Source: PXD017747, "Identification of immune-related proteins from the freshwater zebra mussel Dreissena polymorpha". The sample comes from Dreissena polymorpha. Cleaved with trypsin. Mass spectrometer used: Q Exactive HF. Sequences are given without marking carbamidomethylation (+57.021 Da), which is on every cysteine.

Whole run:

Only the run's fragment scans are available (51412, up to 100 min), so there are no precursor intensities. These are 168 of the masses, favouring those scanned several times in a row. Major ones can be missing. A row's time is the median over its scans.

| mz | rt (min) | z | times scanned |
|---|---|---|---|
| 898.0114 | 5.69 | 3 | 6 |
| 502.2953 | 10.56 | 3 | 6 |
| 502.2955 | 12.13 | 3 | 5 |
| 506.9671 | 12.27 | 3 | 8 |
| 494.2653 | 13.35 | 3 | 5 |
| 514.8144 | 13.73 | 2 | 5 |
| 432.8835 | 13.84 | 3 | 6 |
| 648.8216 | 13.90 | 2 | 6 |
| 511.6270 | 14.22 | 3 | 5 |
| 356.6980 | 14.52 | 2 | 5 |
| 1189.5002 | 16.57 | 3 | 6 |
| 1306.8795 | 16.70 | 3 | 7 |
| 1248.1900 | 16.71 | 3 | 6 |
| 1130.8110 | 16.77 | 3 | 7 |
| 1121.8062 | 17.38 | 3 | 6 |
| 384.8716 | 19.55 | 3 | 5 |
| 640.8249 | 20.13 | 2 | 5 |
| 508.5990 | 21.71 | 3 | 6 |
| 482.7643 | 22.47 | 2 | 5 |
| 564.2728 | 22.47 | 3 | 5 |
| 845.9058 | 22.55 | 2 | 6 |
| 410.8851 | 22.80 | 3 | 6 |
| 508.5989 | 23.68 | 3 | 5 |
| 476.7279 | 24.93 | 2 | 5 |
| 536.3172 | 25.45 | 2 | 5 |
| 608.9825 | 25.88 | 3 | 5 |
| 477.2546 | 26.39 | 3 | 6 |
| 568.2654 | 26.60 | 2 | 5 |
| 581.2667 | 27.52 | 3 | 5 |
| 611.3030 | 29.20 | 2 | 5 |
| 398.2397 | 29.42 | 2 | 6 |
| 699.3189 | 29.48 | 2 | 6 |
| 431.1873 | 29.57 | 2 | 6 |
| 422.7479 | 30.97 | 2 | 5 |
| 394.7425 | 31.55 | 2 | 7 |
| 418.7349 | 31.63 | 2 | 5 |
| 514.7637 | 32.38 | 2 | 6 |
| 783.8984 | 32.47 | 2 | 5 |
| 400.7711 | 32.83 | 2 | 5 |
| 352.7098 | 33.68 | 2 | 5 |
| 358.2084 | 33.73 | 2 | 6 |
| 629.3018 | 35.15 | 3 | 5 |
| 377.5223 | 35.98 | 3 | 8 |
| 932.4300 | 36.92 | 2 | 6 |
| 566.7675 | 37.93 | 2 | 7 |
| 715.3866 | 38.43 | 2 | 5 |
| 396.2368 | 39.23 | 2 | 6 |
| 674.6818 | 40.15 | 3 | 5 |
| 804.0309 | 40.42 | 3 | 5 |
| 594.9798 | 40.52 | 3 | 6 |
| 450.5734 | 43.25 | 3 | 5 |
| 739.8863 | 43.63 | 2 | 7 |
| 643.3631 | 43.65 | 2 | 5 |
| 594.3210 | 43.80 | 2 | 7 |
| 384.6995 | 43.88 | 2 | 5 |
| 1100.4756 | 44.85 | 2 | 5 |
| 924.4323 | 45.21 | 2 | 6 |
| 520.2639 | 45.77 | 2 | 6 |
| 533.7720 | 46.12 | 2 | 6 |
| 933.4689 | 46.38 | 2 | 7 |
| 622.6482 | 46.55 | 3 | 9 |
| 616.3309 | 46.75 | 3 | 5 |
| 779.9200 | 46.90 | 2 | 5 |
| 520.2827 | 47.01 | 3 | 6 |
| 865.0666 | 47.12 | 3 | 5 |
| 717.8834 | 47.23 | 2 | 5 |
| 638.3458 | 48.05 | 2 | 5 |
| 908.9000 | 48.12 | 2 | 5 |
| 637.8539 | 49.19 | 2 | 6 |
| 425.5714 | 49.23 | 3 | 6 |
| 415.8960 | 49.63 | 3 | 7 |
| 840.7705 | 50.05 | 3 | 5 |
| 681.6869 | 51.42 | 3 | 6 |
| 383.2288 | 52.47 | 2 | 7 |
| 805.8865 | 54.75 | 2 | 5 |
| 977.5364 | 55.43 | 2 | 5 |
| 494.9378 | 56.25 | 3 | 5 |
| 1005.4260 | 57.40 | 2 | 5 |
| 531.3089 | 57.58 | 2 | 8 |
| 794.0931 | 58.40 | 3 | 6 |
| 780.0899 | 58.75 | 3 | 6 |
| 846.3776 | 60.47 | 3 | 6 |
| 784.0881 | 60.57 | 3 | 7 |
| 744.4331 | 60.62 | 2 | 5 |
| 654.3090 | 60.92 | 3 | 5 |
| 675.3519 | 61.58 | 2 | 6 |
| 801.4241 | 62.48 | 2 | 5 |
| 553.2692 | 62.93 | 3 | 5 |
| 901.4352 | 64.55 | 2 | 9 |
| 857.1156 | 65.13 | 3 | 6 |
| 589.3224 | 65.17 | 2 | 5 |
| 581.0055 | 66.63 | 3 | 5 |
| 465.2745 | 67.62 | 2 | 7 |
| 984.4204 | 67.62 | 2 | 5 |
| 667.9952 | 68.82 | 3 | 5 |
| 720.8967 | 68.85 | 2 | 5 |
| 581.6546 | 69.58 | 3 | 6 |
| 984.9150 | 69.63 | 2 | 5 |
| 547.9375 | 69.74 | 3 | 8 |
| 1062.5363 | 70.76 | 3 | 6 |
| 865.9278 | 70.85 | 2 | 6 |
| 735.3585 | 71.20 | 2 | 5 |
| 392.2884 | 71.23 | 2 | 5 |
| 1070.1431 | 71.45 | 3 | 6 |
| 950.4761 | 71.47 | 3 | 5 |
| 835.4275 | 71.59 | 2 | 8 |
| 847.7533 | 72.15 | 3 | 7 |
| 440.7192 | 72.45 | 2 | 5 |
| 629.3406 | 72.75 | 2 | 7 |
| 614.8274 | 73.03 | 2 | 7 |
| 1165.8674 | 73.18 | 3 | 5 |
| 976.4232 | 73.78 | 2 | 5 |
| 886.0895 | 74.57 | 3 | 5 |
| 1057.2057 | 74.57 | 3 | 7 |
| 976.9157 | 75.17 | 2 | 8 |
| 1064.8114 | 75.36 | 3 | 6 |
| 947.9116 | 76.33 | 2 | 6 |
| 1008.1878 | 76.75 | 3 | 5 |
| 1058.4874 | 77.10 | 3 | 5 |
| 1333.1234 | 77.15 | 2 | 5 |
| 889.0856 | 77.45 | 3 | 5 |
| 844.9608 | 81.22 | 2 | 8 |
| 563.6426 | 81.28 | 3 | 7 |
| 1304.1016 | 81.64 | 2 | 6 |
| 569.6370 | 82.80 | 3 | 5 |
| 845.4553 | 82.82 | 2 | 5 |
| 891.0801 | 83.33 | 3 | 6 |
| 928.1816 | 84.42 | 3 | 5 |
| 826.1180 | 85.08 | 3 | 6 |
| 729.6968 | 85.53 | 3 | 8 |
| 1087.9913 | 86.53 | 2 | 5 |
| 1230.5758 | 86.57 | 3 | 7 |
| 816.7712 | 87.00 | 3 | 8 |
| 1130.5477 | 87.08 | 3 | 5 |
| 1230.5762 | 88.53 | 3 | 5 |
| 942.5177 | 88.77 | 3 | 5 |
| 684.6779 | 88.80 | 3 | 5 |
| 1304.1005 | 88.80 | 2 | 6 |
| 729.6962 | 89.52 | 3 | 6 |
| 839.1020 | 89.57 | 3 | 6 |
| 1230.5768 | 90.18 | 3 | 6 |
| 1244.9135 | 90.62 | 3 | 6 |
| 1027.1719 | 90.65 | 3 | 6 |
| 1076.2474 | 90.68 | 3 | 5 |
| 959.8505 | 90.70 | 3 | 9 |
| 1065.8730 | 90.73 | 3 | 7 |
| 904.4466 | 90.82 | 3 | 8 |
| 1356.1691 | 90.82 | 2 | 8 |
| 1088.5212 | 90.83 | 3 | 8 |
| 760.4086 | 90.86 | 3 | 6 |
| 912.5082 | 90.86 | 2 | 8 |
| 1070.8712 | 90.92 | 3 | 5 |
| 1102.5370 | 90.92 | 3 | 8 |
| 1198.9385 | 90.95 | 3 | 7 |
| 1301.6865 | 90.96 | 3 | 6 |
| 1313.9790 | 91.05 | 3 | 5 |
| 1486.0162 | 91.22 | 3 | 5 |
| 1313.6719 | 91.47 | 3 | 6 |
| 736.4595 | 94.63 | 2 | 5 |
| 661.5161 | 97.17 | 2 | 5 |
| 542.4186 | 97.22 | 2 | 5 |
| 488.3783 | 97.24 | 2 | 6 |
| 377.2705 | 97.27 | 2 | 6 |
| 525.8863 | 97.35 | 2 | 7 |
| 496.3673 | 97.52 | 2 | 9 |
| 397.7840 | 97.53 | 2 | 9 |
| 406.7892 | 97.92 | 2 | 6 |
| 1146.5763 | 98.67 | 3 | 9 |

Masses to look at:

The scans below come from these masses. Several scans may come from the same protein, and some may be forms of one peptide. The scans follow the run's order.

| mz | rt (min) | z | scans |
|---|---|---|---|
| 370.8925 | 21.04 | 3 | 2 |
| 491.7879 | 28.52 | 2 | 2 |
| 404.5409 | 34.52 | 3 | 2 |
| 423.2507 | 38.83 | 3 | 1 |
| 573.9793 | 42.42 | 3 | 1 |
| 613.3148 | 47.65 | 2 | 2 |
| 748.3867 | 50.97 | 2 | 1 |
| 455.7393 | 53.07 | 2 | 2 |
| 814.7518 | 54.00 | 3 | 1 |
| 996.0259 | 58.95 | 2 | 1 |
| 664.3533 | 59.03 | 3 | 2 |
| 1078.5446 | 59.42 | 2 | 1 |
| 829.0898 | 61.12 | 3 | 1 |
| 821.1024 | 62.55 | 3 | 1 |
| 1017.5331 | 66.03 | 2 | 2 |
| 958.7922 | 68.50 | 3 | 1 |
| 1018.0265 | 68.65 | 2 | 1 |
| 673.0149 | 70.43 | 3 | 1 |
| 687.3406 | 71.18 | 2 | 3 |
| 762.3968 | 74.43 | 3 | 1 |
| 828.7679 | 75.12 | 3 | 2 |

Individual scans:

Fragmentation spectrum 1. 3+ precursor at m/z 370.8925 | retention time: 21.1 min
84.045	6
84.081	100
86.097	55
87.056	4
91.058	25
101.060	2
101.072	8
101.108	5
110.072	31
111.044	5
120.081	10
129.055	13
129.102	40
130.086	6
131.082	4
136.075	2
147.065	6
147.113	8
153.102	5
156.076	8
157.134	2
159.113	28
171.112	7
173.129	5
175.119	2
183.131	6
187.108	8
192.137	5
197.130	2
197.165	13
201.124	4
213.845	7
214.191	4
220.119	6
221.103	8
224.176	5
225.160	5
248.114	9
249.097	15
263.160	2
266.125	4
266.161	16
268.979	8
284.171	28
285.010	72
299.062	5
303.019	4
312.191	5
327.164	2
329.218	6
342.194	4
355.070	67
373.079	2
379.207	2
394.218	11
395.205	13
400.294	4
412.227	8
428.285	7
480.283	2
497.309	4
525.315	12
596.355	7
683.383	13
Peak identities:
immonium Q-NH3 84.045
immonium K-NH3 84.081
immonium L/I 86.097
immonium Q 101.072
a1 101.108
immonium H 110.072
y1-H2O 129.102
y1-NH3 130.086
y1 147.113
a2 214.191
b2-H2O 224.176
b2-NH3 225.160
y4²⁺ 263.160
y2-H2O 266.161
y2 284.171
b3-NH3 312.191
b3 329.218
y6²⁺ 342.194
internal LQH 379.207
y3-H2O 394.218
y3-NH3 395.205
a4 400.294
y3 412.227
b4 428.285
b5-H2O 497.309
y4 525.315
y5 596.355
y6 683.383
Suggested sequence: KISVSALQHK
Match confidence: confident, 99%
From: Uncharacterized protein (DPMN_118122, A0A9D4JN80)

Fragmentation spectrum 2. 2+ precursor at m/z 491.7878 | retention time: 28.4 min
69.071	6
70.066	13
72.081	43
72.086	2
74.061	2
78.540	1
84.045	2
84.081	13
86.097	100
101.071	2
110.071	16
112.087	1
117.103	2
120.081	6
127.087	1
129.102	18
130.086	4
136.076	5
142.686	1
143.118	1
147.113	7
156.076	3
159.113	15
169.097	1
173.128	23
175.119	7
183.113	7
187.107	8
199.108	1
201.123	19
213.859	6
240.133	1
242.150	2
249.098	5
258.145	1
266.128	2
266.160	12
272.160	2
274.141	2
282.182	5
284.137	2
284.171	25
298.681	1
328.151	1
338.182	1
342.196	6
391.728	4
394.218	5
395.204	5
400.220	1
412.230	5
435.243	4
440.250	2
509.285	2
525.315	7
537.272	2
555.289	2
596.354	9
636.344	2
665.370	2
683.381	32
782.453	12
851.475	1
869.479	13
Compared with scan 1, the neutral mass is about 128.09 Da lighter. Shared peaks include that scan's y1, y2, y3, y4, y5, y6 and y6²⁺. Moved by the same mass: that scan's b3 to 201.123 (b2 here).
Peak identities:
immonium V 72.081
immonium Q-NH3 84.045
immonium K-NH3 84.081
immonium L/I 86.097
immonium Q 101.071
immonium H 110.071
y1-H2O 129.102
y1-NH3 130.086
y1 147.113
internal SV-CO 159.113
internal SV-H2O 169.097
a2 173.128
b2-H2O 183.113
internal SV 187.107
b2 201.123
internal VSA-H2O 240.133
internal LQ 242.150
internal VSA 258.145
y2-H2O 266.160
internal SAL 272.160
internal SVS 274.141
b3-H2O 282.182
y2 284.171
y5²⁺ 298.681
y6²⁺ 342.196
y7²⁺ 391.728
y3-H2O 394.218
y3-NH3 395.204
internal SALQ 400.220
y3 412.230
y8²⁺ 435.243
b5-H2O 440.250
y4 525.315
y5 596.354
y6-H2O 665.370
y6 683.381
y7 782.453
y8-H2O 851.475
y8 869.479
Suggested sequence: ISVSALQHK
Match confidence: confident, 99%
From: Uncharacterized protein (DPMN_118122, A0A9D4JN80)

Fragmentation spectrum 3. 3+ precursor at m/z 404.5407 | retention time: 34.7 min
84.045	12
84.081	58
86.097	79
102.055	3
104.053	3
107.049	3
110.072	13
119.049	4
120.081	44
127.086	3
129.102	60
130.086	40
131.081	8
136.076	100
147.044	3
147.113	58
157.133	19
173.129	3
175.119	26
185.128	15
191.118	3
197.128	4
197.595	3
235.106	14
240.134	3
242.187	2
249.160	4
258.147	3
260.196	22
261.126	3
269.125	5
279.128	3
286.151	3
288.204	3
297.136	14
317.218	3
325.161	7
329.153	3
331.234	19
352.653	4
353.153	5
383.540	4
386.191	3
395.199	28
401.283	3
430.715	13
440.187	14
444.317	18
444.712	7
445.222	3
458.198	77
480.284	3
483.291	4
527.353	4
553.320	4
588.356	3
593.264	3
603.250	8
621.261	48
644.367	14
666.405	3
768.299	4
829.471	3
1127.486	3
Peak identities:
immonium E-H2O 84.045
immonium K-NH3 84.081
immonium L/I 86.097
a1 102.055
immonium M 104.053
y1-H2O 129.102
y1-NH3 130.086
immonium Y 136.076
y1 147.113
internal LA-CO 157.133
internal LA 185.128
y2-H2O 242.187
y2 260.196
internal M[Oxidation]L 261.126
b2-NH3 269.125
b2 286.151
b3-H2O 325.161
y3 331.234
b4-H2O 440.187
y4 444.317
b4 458.198
y5-CH4SO 527.353
a5 593.264
b5-H2O 603.250
b5 621.261
b6 768.299
Suggested sequence: ERGDYM[Oxidation]LAIK
Match confidence: confident, 99%
From: Uncharacterized protein (DPMN_118122, A0A9D4JN80)

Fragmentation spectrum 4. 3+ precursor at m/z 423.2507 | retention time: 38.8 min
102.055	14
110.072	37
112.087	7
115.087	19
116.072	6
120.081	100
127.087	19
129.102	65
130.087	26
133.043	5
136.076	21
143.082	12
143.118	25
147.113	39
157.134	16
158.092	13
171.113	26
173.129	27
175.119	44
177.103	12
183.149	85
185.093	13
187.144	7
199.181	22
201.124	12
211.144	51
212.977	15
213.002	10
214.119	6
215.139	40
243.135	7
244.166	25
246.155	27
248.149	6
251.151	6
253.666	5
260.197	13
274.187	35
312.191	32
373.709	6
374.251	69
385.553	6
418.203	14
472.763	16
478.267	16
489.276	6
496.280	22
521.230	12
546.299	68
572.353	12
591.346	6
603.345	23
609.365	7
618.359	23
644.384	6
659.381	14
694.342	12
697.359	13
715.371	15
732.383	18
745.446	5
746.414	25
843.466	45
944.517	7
Peak identities:
immonium R-NH3 112.087
y1-H2O 129.102
y1-NH3 130.087
y1 147.113
a2 183.149
b2 211.144
internal PIT 312.191
y7²⁺ 373.709
y3 374.251
y11³⁺ 385.553
y9²⁺ 472.763
y4 489.276
y5 546.299
b6-H2O 591.346
b6 609.365
y6 659.381
y7 746.414
y8 843.466
y9 944.517
Suggested sequence: IPITPSIGDARK
Match confidence: confident, 99%
From: Uncharacterized protein (DPMN_118122, A0A9D4JN80)

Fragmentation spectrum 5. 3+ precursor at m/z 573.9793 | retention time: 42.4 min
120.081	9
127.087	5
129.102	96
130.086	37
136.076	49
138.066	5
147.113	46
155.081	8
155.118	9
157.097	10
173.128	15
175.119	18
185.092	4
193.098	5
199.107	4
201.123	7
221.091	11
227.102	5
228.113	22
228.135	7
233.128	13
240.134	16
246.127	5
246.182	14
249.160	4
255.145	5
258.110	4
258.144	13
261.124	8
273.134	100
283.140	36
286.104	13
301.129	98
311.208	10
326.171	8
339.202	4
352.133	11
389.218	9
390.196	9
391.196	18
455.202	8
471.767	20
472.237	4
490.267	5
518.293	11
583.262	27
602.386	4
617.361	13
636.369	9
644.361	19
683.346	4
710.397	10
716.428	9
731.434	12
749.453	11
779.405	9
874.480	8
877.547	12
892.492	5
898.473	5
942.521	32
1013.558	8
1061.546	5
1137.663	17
Peak identities:
internal PG-CO 127.087
y1-H2O 129.102
y1-NH3 130.086
immonium Y 136.076
y1 147.113
internal PG 155.081
internal IN 228.135
internal YP-CO 233.128
y2 246.182
internal YP 261.124
a2 273.134
internal PGQ 283.140
b2 301.129
internal PYK 389.218
internal INY 391.196
b4 455.202
internal NYLV 490.267
b5 583.262
y5 636.369
y12²⁺ 710.397
y6 749.453
internal PYKINY 779.405
y7 877.547
y9 1137.663
Suggested sequence: HYPGQPYKINYLVK
Match confidence: confident, 99%
From: Uncharacterized protein (DPMN_118122, A0A9D4JN80)

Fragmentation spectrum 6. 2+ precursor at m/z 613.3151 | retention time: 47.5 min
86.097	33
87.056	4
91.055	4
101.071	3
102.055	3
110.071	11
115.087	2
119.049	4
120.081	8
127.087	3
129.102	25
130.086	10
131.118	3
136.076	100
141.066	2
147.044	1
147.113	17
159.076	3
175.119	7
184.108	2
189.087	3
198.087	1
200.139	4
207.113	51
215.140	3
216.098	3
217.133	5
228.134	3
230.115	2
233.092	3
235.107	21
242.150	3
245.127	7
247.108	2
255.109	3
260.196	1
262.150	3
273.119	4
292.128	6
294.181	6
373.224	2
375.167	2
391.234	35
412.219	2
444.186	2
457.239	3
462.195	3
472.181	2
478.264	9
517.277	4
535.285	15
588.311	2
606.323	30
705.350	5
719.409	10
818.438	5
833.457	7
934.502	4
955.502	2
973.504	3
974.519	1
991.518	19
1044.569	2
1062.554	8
Peak identities:
immonium L/I 86.097
immonium N 87.056
immonium F 120.081
y1-H2O 129.102
y1-NH3 130.086
immonium Y 136.076
internal GT-H2O 141.066
y1 147.113
internal GT 159.076
internal TN-H2O 198.087
internal NI-CO 200.139
a2 207.113
internal TN 216.098
internal PF-CO 217.133
internal NI 228.134
internal AGT 230.115
b2 235.107
internal IAG 242.150
internal PF 245.127
internal GTN-H2O 255.109
internal GTN 273.119
b3 292.128
y2 294.181
y3-H2O 373.224
b4-H2O 375.167
y3 391.234
y4 478.264
y5-H2O 517.277
y5 535.285
y6-H2O 588.311
y6 606.323
y7 719.409
y8 833.457
y9 934.502
y10-H2O 973.504
y10 991.518
y11 1062.554
Suggested sequence: YAGTNIAGSPFK
Match confidence: confident, 99%
From: Uncharacterized protein (DPMN_118122, A0A9D4JN80)

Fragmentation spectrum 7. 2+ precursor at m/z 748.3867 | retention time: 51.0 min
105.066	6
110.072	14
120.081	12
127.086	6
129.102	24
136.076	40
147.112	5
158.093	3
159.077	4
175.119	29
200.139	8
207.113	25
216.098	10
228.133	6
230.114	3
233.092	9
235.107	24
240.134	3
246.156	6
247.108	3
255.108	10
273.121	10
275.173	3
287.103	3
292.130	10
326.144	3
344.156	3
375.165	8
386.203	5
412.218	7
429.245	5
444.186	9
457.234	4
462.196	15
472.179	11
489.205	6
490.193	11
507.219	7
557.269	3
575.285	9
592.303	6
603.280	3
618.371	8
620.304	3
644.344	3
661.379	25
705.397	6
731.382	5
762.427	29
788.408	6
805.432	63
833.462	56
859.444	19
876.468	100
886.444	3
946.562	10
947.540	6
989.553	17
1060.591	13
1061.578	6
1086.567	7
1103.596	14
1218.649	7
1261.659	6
Against scan 6, this peptide measures about 270.14 Da heavier. Recurring here: that scan's b2 and b3. Moved by the same mass: scan 6's y3 to 661.379 (y5 here), y5 to 805.432 (y7 here), y6 to 876.468 (y8 here), y7 to 989.553 (y9 here), y8 to 1103.596 (y10 here).
Peak identities:
immonium F 120.081
immonium Y 136.076
y1-NH3 158.093
internal GT 159.077
y1 175.119
internal NI-CO 200.139
a2 207.113
internal TN 216.098
internal NI 228.133
internal AGT 230.114
b2 235.107
y2 246.156
internal GTN-H2O 255.108
internal GTN 273.121
b3 292.130
internal AGTN 344.156
b4-H2O 375.165
internal GTNI 386.203
b5-H2O 489.205
b5-NH3 490.193
b5 507.219
b6-NH3 603.280
b6 620.304
y5 661.379
y6-NH3 731.382
y7-NH3 788.408
y7 805.432
y8-NH3 859.444
y8 876.468
y9 989.553
y10-NH3 1086.567
y10 1103.596
y12 1261.659
Suggested sequence: YAGTNIAGSPFK[Carbamyl]AR
Match confidence: fairly confident, 85%
From: Uncharacterized protein (DPMN_118122, A0A9D4JN80)

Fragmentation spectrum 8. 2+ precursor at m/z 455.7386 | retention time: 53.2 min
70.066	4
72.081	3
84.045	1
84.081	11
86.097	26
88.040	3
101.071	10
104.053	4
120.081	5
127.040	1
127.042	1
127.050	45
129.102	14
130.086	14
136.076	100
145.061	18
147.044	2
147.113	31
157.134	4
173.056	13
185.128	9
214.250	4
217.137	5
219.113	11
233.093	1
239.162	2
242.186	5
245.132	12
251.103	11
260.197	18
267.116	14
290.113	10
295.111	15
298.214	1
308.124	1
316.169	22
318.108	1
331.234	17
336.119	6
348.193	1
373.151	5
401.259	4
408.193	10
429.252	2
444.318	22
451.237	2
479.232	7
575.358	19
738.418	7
Against scan 3, the neutral mass is about 301.14 Da lighter. Shared peaks include that scan's y1, y2, y3 and y4.
Peak identities:
immonium K-NH3 84.081
immonium L/I 86.097
immonium D 88.040
immonium M 104.053
y1-H2O 129.102
y1-NH3 130.086
immonium Y 136.076
a2 145.061
y1 147.113
internal LA-CO 157.134
b2 173.056
internal LA 185.128
internal ML-CO 217.137
y2-H2O 242.186
internal ML 245.132
y2 260.197
internal YM-CO 267.116
internal YM 295.111
internal LAI 298.214
a3 308.124
internal MLA 316.169
b3-H2O 318.108
y3 331.234
b3 336.119
internal YML 408.193
internal MLAI 429.252
y4 444.318
internal YMLA 479.232
y5 575.358
y6 738.418
Suggested sequence: GDYMLAIK
Match confidence: confident, 99%
From: Uncharacterized protein (DPMN_118122, A0A9D4JN80)

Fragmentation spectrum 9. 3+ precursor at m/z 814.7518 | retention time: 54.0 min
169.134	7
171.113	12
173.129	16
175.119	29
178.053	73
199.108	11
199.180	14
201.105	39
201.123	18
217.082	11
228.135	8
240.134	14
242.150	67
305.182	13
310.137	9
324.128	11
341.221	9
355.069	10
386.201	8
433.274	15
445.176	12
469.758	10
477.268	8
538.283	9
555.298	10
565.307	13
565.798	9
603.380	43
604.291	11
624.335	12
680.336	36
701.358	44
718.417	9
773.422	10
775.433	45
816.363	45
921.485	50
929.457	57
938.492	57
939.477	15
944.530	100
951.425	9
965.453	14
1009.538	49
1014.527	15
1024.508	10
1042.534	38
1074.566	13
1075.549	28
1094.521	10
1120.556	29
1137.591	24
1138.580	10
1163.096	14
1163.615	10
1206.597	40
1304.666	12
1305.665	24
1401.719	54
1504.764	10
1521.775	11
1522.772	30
Peak identities:
b2 242.150
y3 305.182
internal HAD 324.128
b3 341.221
y4 433.274
y9²⁺ 469.758
b11²⁺ 538.283
y6 603.380
y7 718.417
y8 775.433
b9 921.485
y9 938.492
y10 1009.538
y21-H2O²⁺ 1042.534
b11 1075.549
y11-NH3 1120.556
y11 1137.591
b12 1206.597
b13 1305.665
b15 1504.764
y15 1521.775
Suggested sequence: IQVGTVHADPGMVQAYGDGLKTGK
Match confidence: confident, 99%
From: Uncharacterized protein (DPMN_118122, A0A9D4JN80)

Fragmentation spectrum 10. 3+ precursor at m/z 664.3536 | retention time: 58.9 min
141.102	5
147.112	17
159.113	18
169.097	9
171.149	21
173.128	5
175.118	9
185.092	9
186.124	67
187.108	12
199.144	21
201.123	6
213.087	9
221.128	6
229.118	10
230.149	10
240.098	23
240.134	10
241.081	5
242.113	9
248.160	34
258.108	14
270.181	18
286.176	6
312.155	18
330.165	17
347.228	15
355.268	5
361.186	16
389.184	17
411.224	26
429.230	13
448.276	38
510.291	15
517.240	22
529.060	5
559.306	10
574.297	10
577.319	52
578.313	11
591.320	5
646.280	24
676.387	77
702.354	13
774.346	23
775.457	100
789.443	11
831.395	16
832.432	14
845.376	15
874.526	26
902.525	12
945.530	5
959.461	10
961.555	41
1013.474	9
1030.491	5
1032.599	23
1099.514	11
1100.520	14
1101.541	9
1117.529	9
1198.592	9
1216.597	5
Peak identities:
y1 147.112
internal SV-CO 159.113
b2-NH3 169.097
internal VV-CO 171.149
internal TV-CO 173.128
internal PS 185.092
b2 186.124
internal SV 187.108
internal VV 199.144
internal TV 201.123
internal VE 229.118
y2-H2O 230.149
internal QE-H2O 240.098
internal PSG 242.113
y2 248.160
internal QE 258.108
internal SVV 286.176
internal VET-H2O 312.155
internal VET 330.165
y3 347.228
internal PSGF 389.184
y4 448.276
internal PSGFQ 517.240
y5-H2O 559.306
b6 574.297
y5 577.319
internal PSGFQE 646.280
y6 676.387
b7 702.354
y7 775.457
b8 831.395
y8 874.526
b9 959.461
y9 961.555
b10-NH3 1013.474
b10 1030.491
y10 1032.599
b11-H2O 1099.514
b11-H2O M+1 1100.520
b11 1117.529
b12-H2O 1198.592
b12 1216.597
Suggested sequence: GKPSGFQEQASVVVETVTK
Match confidence: confident, 99%
From: Uncharacterized protein (DPMN_118122, A0A9D4JN80)

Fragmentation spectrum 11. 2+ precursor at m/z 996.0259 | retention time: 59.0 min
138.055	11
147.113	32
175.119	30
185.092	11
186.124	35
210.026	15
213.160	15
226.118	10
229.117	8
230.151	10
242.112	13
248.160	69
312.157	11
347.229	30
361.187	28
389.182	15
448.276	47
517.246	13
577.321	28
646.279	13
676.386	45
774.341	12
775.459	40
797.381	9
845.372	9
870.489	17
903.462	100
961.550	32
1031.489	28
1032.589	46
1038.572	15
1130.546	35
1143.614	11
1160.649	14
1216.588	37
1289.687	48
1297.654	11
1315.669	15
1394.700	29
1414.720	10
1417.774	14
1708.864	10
The same neutral mass as scan 10, in a different charge state and at about the same time. The peaks in common include that scan's y2, y3, y4, y5, y6, y7, y9 and y10.
Peak identities:
y1 147.113
internal PS 185.092
b2 186.124
internal VE 229.117
y2-H2O 230.151
internal PSG 242.112
y2 248.160
y3 347.229
internal PSGF 389.182
y4 448.276
y5 577.321
internal PSGFQE 646.279
y6 676.386
y7 775.459
y17²⁺ 903.462
y9 961.550
y10 1032.589
y11-NH3 1143.614
y11 1160.649
b12 1216.588
y12 1289.687
b13-H2O 1297.654
b13 1315.669
b14 1414.720
y13 1417.774
y16 1708.864
Suggested sequence: GKPSGFQEQASVVVETVTK
Match confidence: confident, 99%
From: Uncharacterized protein (DPMN_118122, A0A9D4JN80)

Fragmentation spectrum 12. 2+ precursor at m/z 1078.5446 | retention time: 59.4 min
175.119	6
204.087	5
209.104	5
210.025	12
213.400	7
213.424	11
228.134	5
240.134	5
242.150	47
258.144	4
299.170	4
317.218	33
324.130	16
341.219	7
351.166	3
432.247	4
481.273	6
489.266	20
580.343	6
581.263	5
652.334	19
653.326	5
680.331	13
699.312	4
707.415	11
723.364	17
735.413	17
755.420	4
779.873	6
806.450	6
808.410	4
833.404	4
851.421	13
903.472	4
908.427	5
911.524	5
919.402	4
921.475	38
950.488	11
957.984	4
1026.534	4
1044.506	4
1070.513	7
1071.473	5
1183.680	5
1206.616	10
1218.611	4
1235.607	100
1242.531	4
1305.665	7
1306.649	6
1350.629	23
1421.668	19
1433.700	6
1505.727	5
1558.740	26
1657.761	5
Relative to scan 9, the neutral mass is about 286.16 Da lighter. Recurring here: that scan's b2, b3, b9, b12 and b13. Moved by the same mass: that scan's y6 to 317.218 (y3 here), y7 to 432.247 (y4 here), y8 to 489.266 (y5 here), y9 to 652.334 (y6 here), y10 to 723.364 (y7 here).
Peak identities:
internal HA 209.104
internal QV 228.134
internal VGT-H2O 240.134
b2 242.150
internal VGT 258.144
internal VQA 299.170
y3 317.218
internal HAD 324.130
b3 341.219
y4 432.247
b5-H2O 481.273
y5 489.266
b6-H2O 580.343
y6 652.334
b13²⁺ 653.326
a7 707.415
y7 723.364
b7 735.413
y15²⁺ 779.873
b8 806.450
y8-H2O 833.404
y8 851.421
b9-H2O 903.472
y18²⁺ 908.427
b9 921.475
y9 950.488
y19²⁺ 957.984
b12 1206.616
y12 1235.607
b13 1305.665
y13 1350.629
y14 1421.668
b14 1433.700
y15 1558.740
Suggested sequence: IQVGTVHADPGMVQAYGDGLK
Match confidence: confident, 99%
From: Uncharacterized protein (DPMN_118122, A0A9D4JN80)

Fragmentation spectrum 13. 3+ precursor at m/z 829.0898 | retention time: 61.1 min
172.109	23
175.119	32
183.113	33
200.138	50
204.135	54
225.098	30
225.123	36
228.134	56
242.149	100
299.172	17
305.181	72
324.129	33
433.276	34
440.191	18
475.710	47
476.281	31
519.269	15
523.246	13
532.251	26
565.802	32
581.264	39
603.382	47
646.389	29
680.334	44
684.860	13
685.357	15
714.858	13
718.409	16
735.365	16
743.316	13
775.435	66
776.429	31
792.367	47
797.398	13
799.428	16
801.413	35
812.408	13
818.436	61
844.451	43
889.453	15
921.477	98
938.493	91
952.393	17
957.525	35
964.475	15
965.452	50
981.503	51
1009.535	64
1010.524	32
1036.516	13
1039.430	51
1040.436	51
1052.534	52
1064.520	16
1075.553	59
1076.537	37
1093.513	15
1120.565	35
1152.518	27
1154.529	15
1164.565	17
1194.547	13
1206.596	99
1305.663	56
Compared with scan 9, this peptide measures about 43.01 Da heavier. Shared peaks include that scan's b2, b9, b11, b12, b13 and y3. Moved by the same mass: that scan's y4 to 476.281, y6 to 646.389, y8 to 818.436, y9 to 981.503, y10 to 1052.534.
Peak identities:
y2 204.135
b2-NH3 225.123
b2 242.149
internal VQA 299.172
y3 305.181
internal HAD 324.129
y4 476.281
y6 646.389
y8-NH3 801.413
y8 818.436
b9 921.477
y9-NH3 964.475
y9 981.503
y10 1052.534
y21-NH3²⁺ 1064.520
b11 1075.553
b12 1206.596
b13 1305.663
Suggested sequence: IQVGTVHADPGMVQAYGDGLK[Carbamyl]TGK
Match confidence: fairly confident, 85%
From: Uncharacterized protein (DPMN_118122, A0A9D4JN80)

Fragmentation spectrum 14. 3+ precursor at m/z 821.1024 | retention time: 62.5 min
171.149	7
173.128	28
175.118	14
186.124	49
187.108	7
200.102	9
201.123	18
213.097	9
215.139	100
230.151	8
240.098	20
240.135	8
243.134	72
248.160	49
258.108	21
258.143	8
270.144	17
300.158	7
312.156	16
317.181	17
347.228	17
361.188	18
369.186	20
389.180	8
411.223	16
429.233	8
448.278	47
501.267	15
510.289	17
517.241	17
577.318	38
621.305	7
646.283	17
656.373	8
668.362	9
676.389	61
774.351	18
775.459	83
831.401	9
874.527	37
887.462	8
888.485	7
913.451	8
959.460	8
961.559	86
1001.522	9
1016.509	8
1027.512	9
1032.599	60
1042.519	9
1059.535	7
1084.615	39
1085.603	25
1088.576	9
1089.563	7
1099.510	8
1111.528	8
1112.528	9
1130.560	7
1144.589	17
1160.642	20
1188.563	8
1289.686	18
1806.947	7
Relative to scan 10, the neutral mass is about 470.25 Da heavier. Recurring here: that scan's y3, y4, y5, y6, y7, y8, y9 and y10. Shifted by that mass: that scan's b2 to 656.373 (b6 here).
Peak identities:
internal TV-CO 173.128
internal GK 186.124
internal SV 187.108
internal QA 200.102
internal TV 201.123
a2 215.139
y2-H2O 230.151
internal QE-H2O 240.098
internal ASV-H2O 240.135
b2 243.134
y2 248.160
internal QE 258.108
internal ASV 258.143
b3 300.158
y3 347.228
internal PSGF 389.180
internal VVET 429.233
y4 448.278
internal PSGFQ 517.241
y5 577.318
internal PSGFQE 646.283
b6 656.373
y6 676.389
y7 775.459
y8 874.527
y9 961.559
b10-NH3 1027.512
y10 1032.599
y11 1160.642
y12 1289.686
Suggested sequence: IEGK[Carbamyl]GKPSGFQEQASVVVETVTK
Match confidence: tentative, 50%
Next best: IEGKGK[Carbamyl]PSGFQEQASVVVETVTK - tentative, 40%
Localization is not certain.
From: Uncharacterized protein (DPMN_118122, A0A9D4JN80)

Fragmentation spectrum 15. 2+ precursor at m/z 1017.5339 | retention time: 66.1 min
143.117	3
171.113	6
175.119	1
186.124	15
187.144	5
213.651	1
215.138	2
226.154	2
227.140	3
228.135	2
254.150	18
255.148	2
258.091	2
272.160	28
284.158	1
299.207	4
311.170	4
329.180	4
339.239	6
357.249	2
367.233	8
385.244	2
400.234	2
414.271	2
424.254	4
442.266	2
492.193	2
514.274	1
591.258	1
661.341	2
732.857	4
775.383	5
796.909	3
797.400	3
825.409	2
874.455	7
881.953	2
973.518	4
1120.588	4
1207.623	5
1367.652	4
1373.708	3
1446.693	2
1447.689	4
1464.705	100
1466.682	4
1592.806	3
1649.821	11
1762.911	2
Peak identities:
a2 143.117
b2 171.113
y1 175.119
internal GK 186.124
internal LT-CO 187.144
internal LT 215.138
internal KP 226.154
b3-H2O 254.150
y2-NH3 255.148
internal PC 258.091
b3 272.160
internal IGK 299.207
a4 357.249
b4-H2O 367.233
b4 385.244
y4 400.234
a5 414.271
b5-H2O 424.254
b5 442.266
internal PCSF 492.193
y5 514.274
internal PCSFV 591.258
y6 661.341
y13²⁺ 732.857
y7 775.383
y14²⁺ 796.909
y15²⁺ 825.409
y8 874.455
b17²⁺ 881.953
y9 973.518
y10 1120.588
y11 1207.623
y12 1367.652
y13-H2O 1446.693
y13-NH3 1447.689
y13 1464.705
y14 1592.806
y15 1649.821
b17 1762.911
Suggested sequence: GLTIGKPCSFVVNFNGAPR
Match confidence: confident, 99%
From: Uncharacterized protein (DPMN_118122, A0A9D4JN80)

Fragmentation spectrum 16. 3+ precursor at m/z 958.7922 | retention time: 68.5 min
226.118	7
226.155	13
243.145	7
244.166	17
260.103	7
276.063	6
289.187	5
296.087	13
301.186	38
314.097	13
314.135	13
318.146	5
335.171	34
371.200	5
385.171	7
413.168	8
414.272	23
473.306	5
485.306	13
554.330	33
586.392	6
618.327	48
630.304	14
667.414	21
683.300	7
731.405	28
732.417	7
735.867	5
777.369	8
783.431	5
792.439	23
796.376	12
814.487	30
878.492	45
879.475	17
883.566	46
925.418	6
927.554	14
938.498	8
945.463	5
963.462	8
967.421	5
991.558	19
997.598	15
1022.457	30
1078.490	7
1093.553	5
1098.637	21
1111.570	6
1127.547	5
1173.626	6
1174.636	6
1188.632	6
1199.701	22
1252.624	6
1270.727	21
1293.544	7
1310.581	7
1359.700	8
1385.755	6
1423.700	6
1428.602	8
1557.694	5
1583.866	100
Peak identities:
b2-NH3 226.118
y2-H2O 226.155
b2 243.145
y2 244.166
y3 301.186
internal IGM[Oxidation] 318.146
b3 371.200
y4 414.272
y6-CH4SO 554.330
y6 618.327
b5 630.304
y7-CH4SO 667.414
y7 731.405
b6 777.369
y15-NH3²⁺ 796.376
y8 878.492
b8-H2O 945.463
b8 963.462
y9 991.558
b9 1078.490
y11 1252.624
y13-CH4SO 1359.700
y13 1423.700
Suggested sequence: NKQCVFSVDTSNAGNNM[Oxidation]LFIGM[Oxidation]IGPK
Match confidence: confident, 99%
From: Uncharacterized protein (DPMN_118122, A0A9D4JN80)

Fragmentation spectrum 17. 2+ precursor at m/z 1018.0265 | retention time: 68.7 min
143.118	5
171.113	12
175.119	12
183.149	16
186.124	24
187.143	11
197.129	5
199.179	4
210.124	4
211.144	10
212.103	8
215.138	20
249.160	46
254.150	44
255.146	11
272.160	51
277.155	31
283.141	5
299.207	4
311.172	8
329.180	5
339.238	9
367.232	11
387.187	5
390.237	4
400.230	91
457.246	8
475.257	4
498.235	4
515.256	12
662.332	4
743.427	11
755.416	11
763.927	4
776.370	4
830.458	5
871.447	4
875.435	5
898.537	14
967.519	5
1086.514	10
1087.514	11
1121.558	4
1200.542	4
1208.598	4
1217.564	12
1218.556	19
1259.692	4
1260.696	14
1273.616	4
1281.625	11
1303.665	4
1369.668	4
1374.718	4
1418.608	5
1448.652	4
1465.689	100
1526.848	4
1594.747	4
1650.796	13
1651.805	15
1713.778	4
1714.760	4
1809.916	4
Against scan 15, this peptide measures about 0.99 Da heavier. Shared peaks include that scan's b2, b3, y1 and y4. Shifted by that mass: scan 15's y5 to 515.256, y6 to 662.332, y7 to 776.370, y8 to 875.435, y10 to 1121.558.
Peak identities:
a2 143.118
b2 171.113
y1 175.119
internal GK 186.124
internal LT-CO 187.143
internal LT-H2O 197.129
internal LT 215.138
b3-H2O 254.150
y2-NH3 255.146
b3 272.160
internal IGK 299.207
b4-H2O 367.232
y4 400.230
y5-NH3 498.235
y5 515.256
y6 662.332
y7 776.370
y8 875.435
y10 1121.558
y11 1208.598
b12 1259.692
y13-NH3 1448.652
y13 1465.689
y15 1650.796
y15 M+1 1651.805
Suggested sequence: GLTIGKPCSFVVNFN[Deamidated]GAPR
Match confidence: confident, 99%
From: Uncharacterized protein (DPMN_118122, A0A9D4JN80)

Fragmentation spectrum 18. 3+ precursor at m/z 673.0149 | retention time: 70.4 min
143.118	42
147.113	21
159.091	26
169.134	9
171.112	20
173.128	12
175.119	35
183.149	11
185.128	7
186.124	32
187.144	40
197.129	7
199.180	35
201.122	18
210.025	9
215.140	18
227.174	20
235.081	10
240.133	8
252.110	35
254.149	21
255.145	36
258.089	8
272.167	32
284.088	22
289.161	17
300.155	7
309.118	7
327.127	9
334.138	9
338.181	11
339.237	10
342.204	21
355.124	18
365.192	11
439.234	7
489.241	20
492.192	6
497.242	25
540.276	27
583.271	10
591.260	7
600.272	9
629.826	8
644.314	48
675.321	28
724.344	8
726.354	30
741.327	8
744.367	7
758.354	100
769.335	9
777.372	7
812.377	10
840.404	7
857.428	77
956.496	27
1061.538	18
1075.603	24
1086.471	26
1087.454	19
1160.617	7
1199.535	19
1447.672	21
Compared with scan 15, this peptide measures about 17.03 Da lighter. Recurring here: scan 15's b2 and y1. Moved by the same mass: that scan's y5 to 497.242, y6 to 644.314, y7 to 758.354, y8 to 857.428, y9 to 956.496.
Peak identities:
a2 143.118
b2 171.112
y1 175.119
internal GK 186.124
internal LT-CO 187.144
internal LT-H2O 197.129
internal LT 215.140
b3-H2O 254.149
y2-NH3 255.145
internal PC 258.089
y2 272.167
internal PCSF 492.192
y5 497.242
internal PCSFV 591.260
y6 644.314
y13²⁺ 724.344
y7-NH3 741.327
y7 758.354
y8-NH3 840.404
y8 857.428
y9 956.496
b10 1061.538
b11 1160.617
y13 1447.672
Suggested sequence: GLTIGKPCSFVVNFN[Ammonia-loss]GAPR
Match confidence: leaning, 65%
From: Uncharacterized protein (DPMN_118122, A0A9D4JN80), if the peptide is right

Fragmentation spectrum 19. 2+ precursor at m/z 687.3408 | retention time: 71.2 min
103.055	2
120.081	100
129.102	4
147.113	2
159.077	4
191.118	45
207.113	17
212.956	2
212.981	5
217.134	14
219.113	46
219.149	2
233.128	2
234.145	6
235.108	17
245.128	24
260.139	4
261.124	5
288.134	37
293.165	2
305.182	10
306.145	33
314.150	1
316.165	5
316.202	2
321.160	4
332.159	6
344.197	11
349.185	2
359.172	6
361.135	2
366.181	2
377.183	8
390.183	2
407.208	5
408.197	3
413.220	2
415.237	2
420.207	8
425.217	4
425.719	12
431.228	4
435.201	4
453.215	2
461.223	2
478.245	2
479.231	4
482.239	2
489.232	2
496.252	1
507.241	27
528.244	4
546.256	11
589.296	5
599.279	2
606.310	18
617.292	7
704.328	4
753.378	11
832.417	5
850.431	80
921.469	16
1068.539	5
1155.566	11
Peak identities:
immonium F 120.081
y1-H2O 129.102
y1 147.113
internal AS 159.077
a2 191.118
internal SF-CO 207.113
internal PF-CO 217.134
b2 219.113
y2 234.145
internal SF 235.108
internal PF 245.128
b3-H2O 288.134
y3 305.182
b3 306.145
internal FAP 316.165
internal PFV 344.197
internal SDAS 361.135
internal ASFA 377.183
internal APFV 415.237
y4 420.207
a4 425.217
y8²⁺ 425.719
internal PFVS 431.228
b4-H2O 435.201
b4 453.215
y5-H2O 489.232
y5 507.241
internal PFVSD 546.256
y6 606.310
internal PFVSDA 617.292
y7 753.378
y8-H2O 832.417
y8 850.431
y9 921.469
y10 1068.539
y11 1155.566
Suggested sequence: FASFAPFVSDASK
Match confidence: confident, 99%
From: Uncharacterized protein (DPMN_118122, A0A9D4JN80)

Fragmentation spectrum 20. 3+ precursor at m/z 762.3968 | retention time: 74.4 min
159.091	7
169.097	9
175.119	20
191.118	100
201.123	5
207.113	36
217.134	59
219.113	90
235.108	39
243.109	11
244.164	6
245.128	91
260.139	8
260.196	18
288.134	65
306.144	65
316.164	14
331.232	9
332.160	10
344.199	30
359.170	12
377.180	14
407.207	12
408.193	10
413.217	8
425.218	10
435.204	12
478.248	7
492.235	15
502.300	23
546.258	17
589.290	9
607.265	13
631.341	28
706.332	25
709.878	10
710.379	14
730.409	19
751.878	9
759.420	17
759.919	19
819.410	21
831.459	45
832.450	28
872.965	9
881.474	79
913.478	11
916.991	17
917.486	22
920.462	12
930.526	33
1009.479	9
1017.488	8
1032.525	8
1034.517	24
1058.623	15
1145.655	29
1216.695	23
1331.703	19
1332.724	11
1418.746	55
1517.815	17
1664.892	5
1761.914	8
Against scan 19, the neutral mass is about 911.50 Da heavier. Recurring here: scan 19's b2 and b3. Moved by the same mass: that scan's y1 to 1058.623 (y10 here), y2 to 1145.655 (y11 here), y3 to 1216.695 (y12 here), y4 to 1331.703 (y13 here), y5 to 1418.746 (y14 here).
Peak identities:
internal AP 169.097
a2 191.118
internal VT 201.123
internal SF-CO 207.113
internal PF-CO 217.134
b2 219.113
internal SF 235.108
internal GNA 243.109
internal PF 245.128
y2 260.196
b3-H2O 288.134
b3 306.144
internal FAP 316.164
y3 331.232
internal PFV 344.199
internal ASFA 377.180
b4-H2O 435.204
y5 502.300
internal PFVSD 546.258
y6 631.341
y14²⁺ 709.878
y14²⁺ M+1 710.379
y7 730.409
y15²⁺ 759.420
y15²⁺ M+1 759.919
b16-NH3²⁺ 819.410
y8 831.459
y17-NH3²⁺ 872.965
y17²⁺ 881.474
y18²⁺ 916.991
y18²⁺ M+1 917.486
y9 930.526
y10 1058.623
y11 1145.655
y12 1216.695
y13 1331.703
y14 1418.746
y15 1517.815
y16 1664.892
y17 1761.914
Suggested sequence: FASFAPFVSDASKVTVEGNALK
Match confidence: confident, 99%
From: Uncharacterized protein (DPMN_118122, A0A9D4JN80)

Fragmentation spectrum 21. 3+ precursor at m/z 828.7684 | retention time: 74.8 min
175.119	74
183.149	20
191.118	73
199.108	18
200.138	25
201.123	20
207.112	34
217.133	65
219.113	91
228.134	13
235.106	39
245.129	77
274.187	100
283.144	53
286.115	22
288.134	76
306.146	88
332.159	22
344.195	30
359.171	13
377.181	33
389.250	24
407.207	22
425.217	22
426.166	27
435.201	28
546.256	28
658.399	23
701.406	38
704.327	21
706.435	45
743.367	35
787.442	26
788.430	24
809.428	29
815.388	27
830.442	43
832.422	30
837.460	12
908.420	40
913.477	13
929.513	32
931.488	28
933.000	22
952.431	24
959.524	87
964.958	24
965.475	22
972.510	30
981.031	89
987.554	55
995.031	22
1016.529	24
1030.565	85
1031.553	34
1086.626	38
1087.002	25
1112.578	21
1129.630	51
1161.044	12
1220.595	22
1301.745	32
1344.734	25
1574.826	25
Relative to scan 20, the neutral mass is about 199.11 Da heavier. Recurring here: that scan's b2 and b3. Shifted by that mass: that scan's y5 to 701.406 (y6 here), y6 to 830.442 (y7 here), y7 to 929.513 (y8 here), y8 to 1030.565 (y9 here), y9 to 1129.630 (y10 here).
Peak identities:
y1 175.119
a2 191.118
b2 219.113
b3-H2O 288.134
b3 306.146
internal PFV 344.195
internal ASFA 377.181
y7-NH3²⁺ 407.207
b4-H2O 435.201
internal PFVSD 546.256
y6 701.406
y15²⁺ 809.428
y7 830.442
y8 929.513
y18-NH3²⁺ 972.510
y18²⁺ 981.031
y19²⁺ 1016.529
y9 1030.565
y10 1129.630
y12 1344.734
Suggested sequence: FASFAPFVSDASKVTVEGNALK[Carbamyl]R
Match confidence: leaning, 75%
From: Uncharacterized protein (DPMN_118122, A0A9D4JN80), if the peptide is right

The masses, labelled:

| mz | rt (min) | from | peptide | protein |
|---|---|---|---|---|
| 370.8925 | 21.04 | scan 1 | KISVSALQHK | Uncharacterized protein (A0A9D4JN80) |
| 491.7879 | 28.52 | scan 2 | ISVSALQHK | Uncharacterized protein (A0A9D4JN80) |
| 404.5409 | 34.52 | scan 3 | ERGDYM[Oxidation]LAIK | Uncharacterized protein (A0A9D4JN80) |
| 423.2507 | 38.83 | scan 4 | IPITPSIGDARK | Uncharacterized protein (A0A9D4JN80) |
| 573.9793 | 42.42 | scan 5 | HYPGQPYKINYLVK | Uncharacterized protein (A0A9D4JN80) |
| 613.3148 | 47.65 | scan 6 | YAGTNIAGSPFK | Uncharacterized protein (A0A9D4JN80) |
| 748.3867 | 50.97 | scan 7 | YAGTNIAGSPFK[Carbamyl]AR | Uncharacterized protein (A0A9D4JN80) |
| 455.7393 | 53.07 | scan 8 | GDYMLAIK | Uncharacterized protein (A0A9D4JN80) |
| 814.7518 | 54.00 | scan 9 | IQVGTVHADPGMVQAYGDGLKTGK | Uncharacterized protein (A0A9D4JN80) |
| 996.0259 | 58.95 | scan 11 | GKPSGFQEQASVVVETVTK | Uncharacterized protein (A0A9D4JN80) |
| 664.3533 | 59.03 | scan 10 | GKPSGFQEQASVVVETVTK | Uncharacterized protein (A0A9D4JN80) |
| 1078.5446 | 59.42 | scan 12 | IQVGTVHADPGMVQAYGDGLK | Uncharacterized protein (A0A9D4JN80) |
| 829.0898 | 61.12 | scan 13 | IQVGTVHADPGMVQAYGDGLK[Carbamyl]TGK | Uncharacterized protein (A0A9D4JN80) |
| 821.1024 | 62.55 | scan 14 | IEGK[Carbamyl]GKPSGFQEQASVVVETVTK (site uncertain) | Uncharacterized protein (A0A9D4JN80) |
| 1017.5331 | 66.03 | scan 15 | GLTIGKPCSFVVNFNGAPR | Uncharacterized protein (A0A9D4JN80) |
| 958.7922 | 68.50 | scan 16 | NKQCVFSVDTSNAGNNM[Oxidation]LFIGM[Oxidation]IGPK | Uncharacterized protein (A0A9D4JN80) |
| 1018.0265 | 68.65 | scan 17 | GLTIGKPCSFVVNFN[Deamidated]GAPR | Uncharacterized protein (A0A9D4JN80) |
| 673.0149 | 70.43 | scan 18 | GLTIGKPCSFVVNFN[Ammonia-loss]GAPR (uncertain) | Uncharacterized protein (A0A9D4JN80), if the peptide is right |
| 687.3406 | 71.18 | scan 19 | FASFAPFVSDASK | Uncharacterized protein (A0A9D4JN80) |
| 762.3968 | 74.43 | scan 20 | FASFAPFVSDASKVTVEGNALK | Uncharacterized protein (A0A9D4JN80) |
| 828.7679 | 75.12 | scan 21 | FASFAPFVSDASKVTVEGNALK[Carbamyl]R (uncertain) | Uncharacterized protein (A0A9D4JN80), if the peptide is right |

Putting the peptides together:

- Scans 1, 2, 3, 4, 5, 6, 7, 8, 9, 10, 11, 12, 13, 14, 15, 16, 17, 19 and 20: 16 peptides of Uncharacterized protein (DPMN_118122, A0A9D4JN80). These scans cover residues 3518-3557, 3614-3637, 3695-3731, 3738-3759, 3764-3789 and 3799-3822 of its 3838 residues. Scans 18 and 21 may belong here too.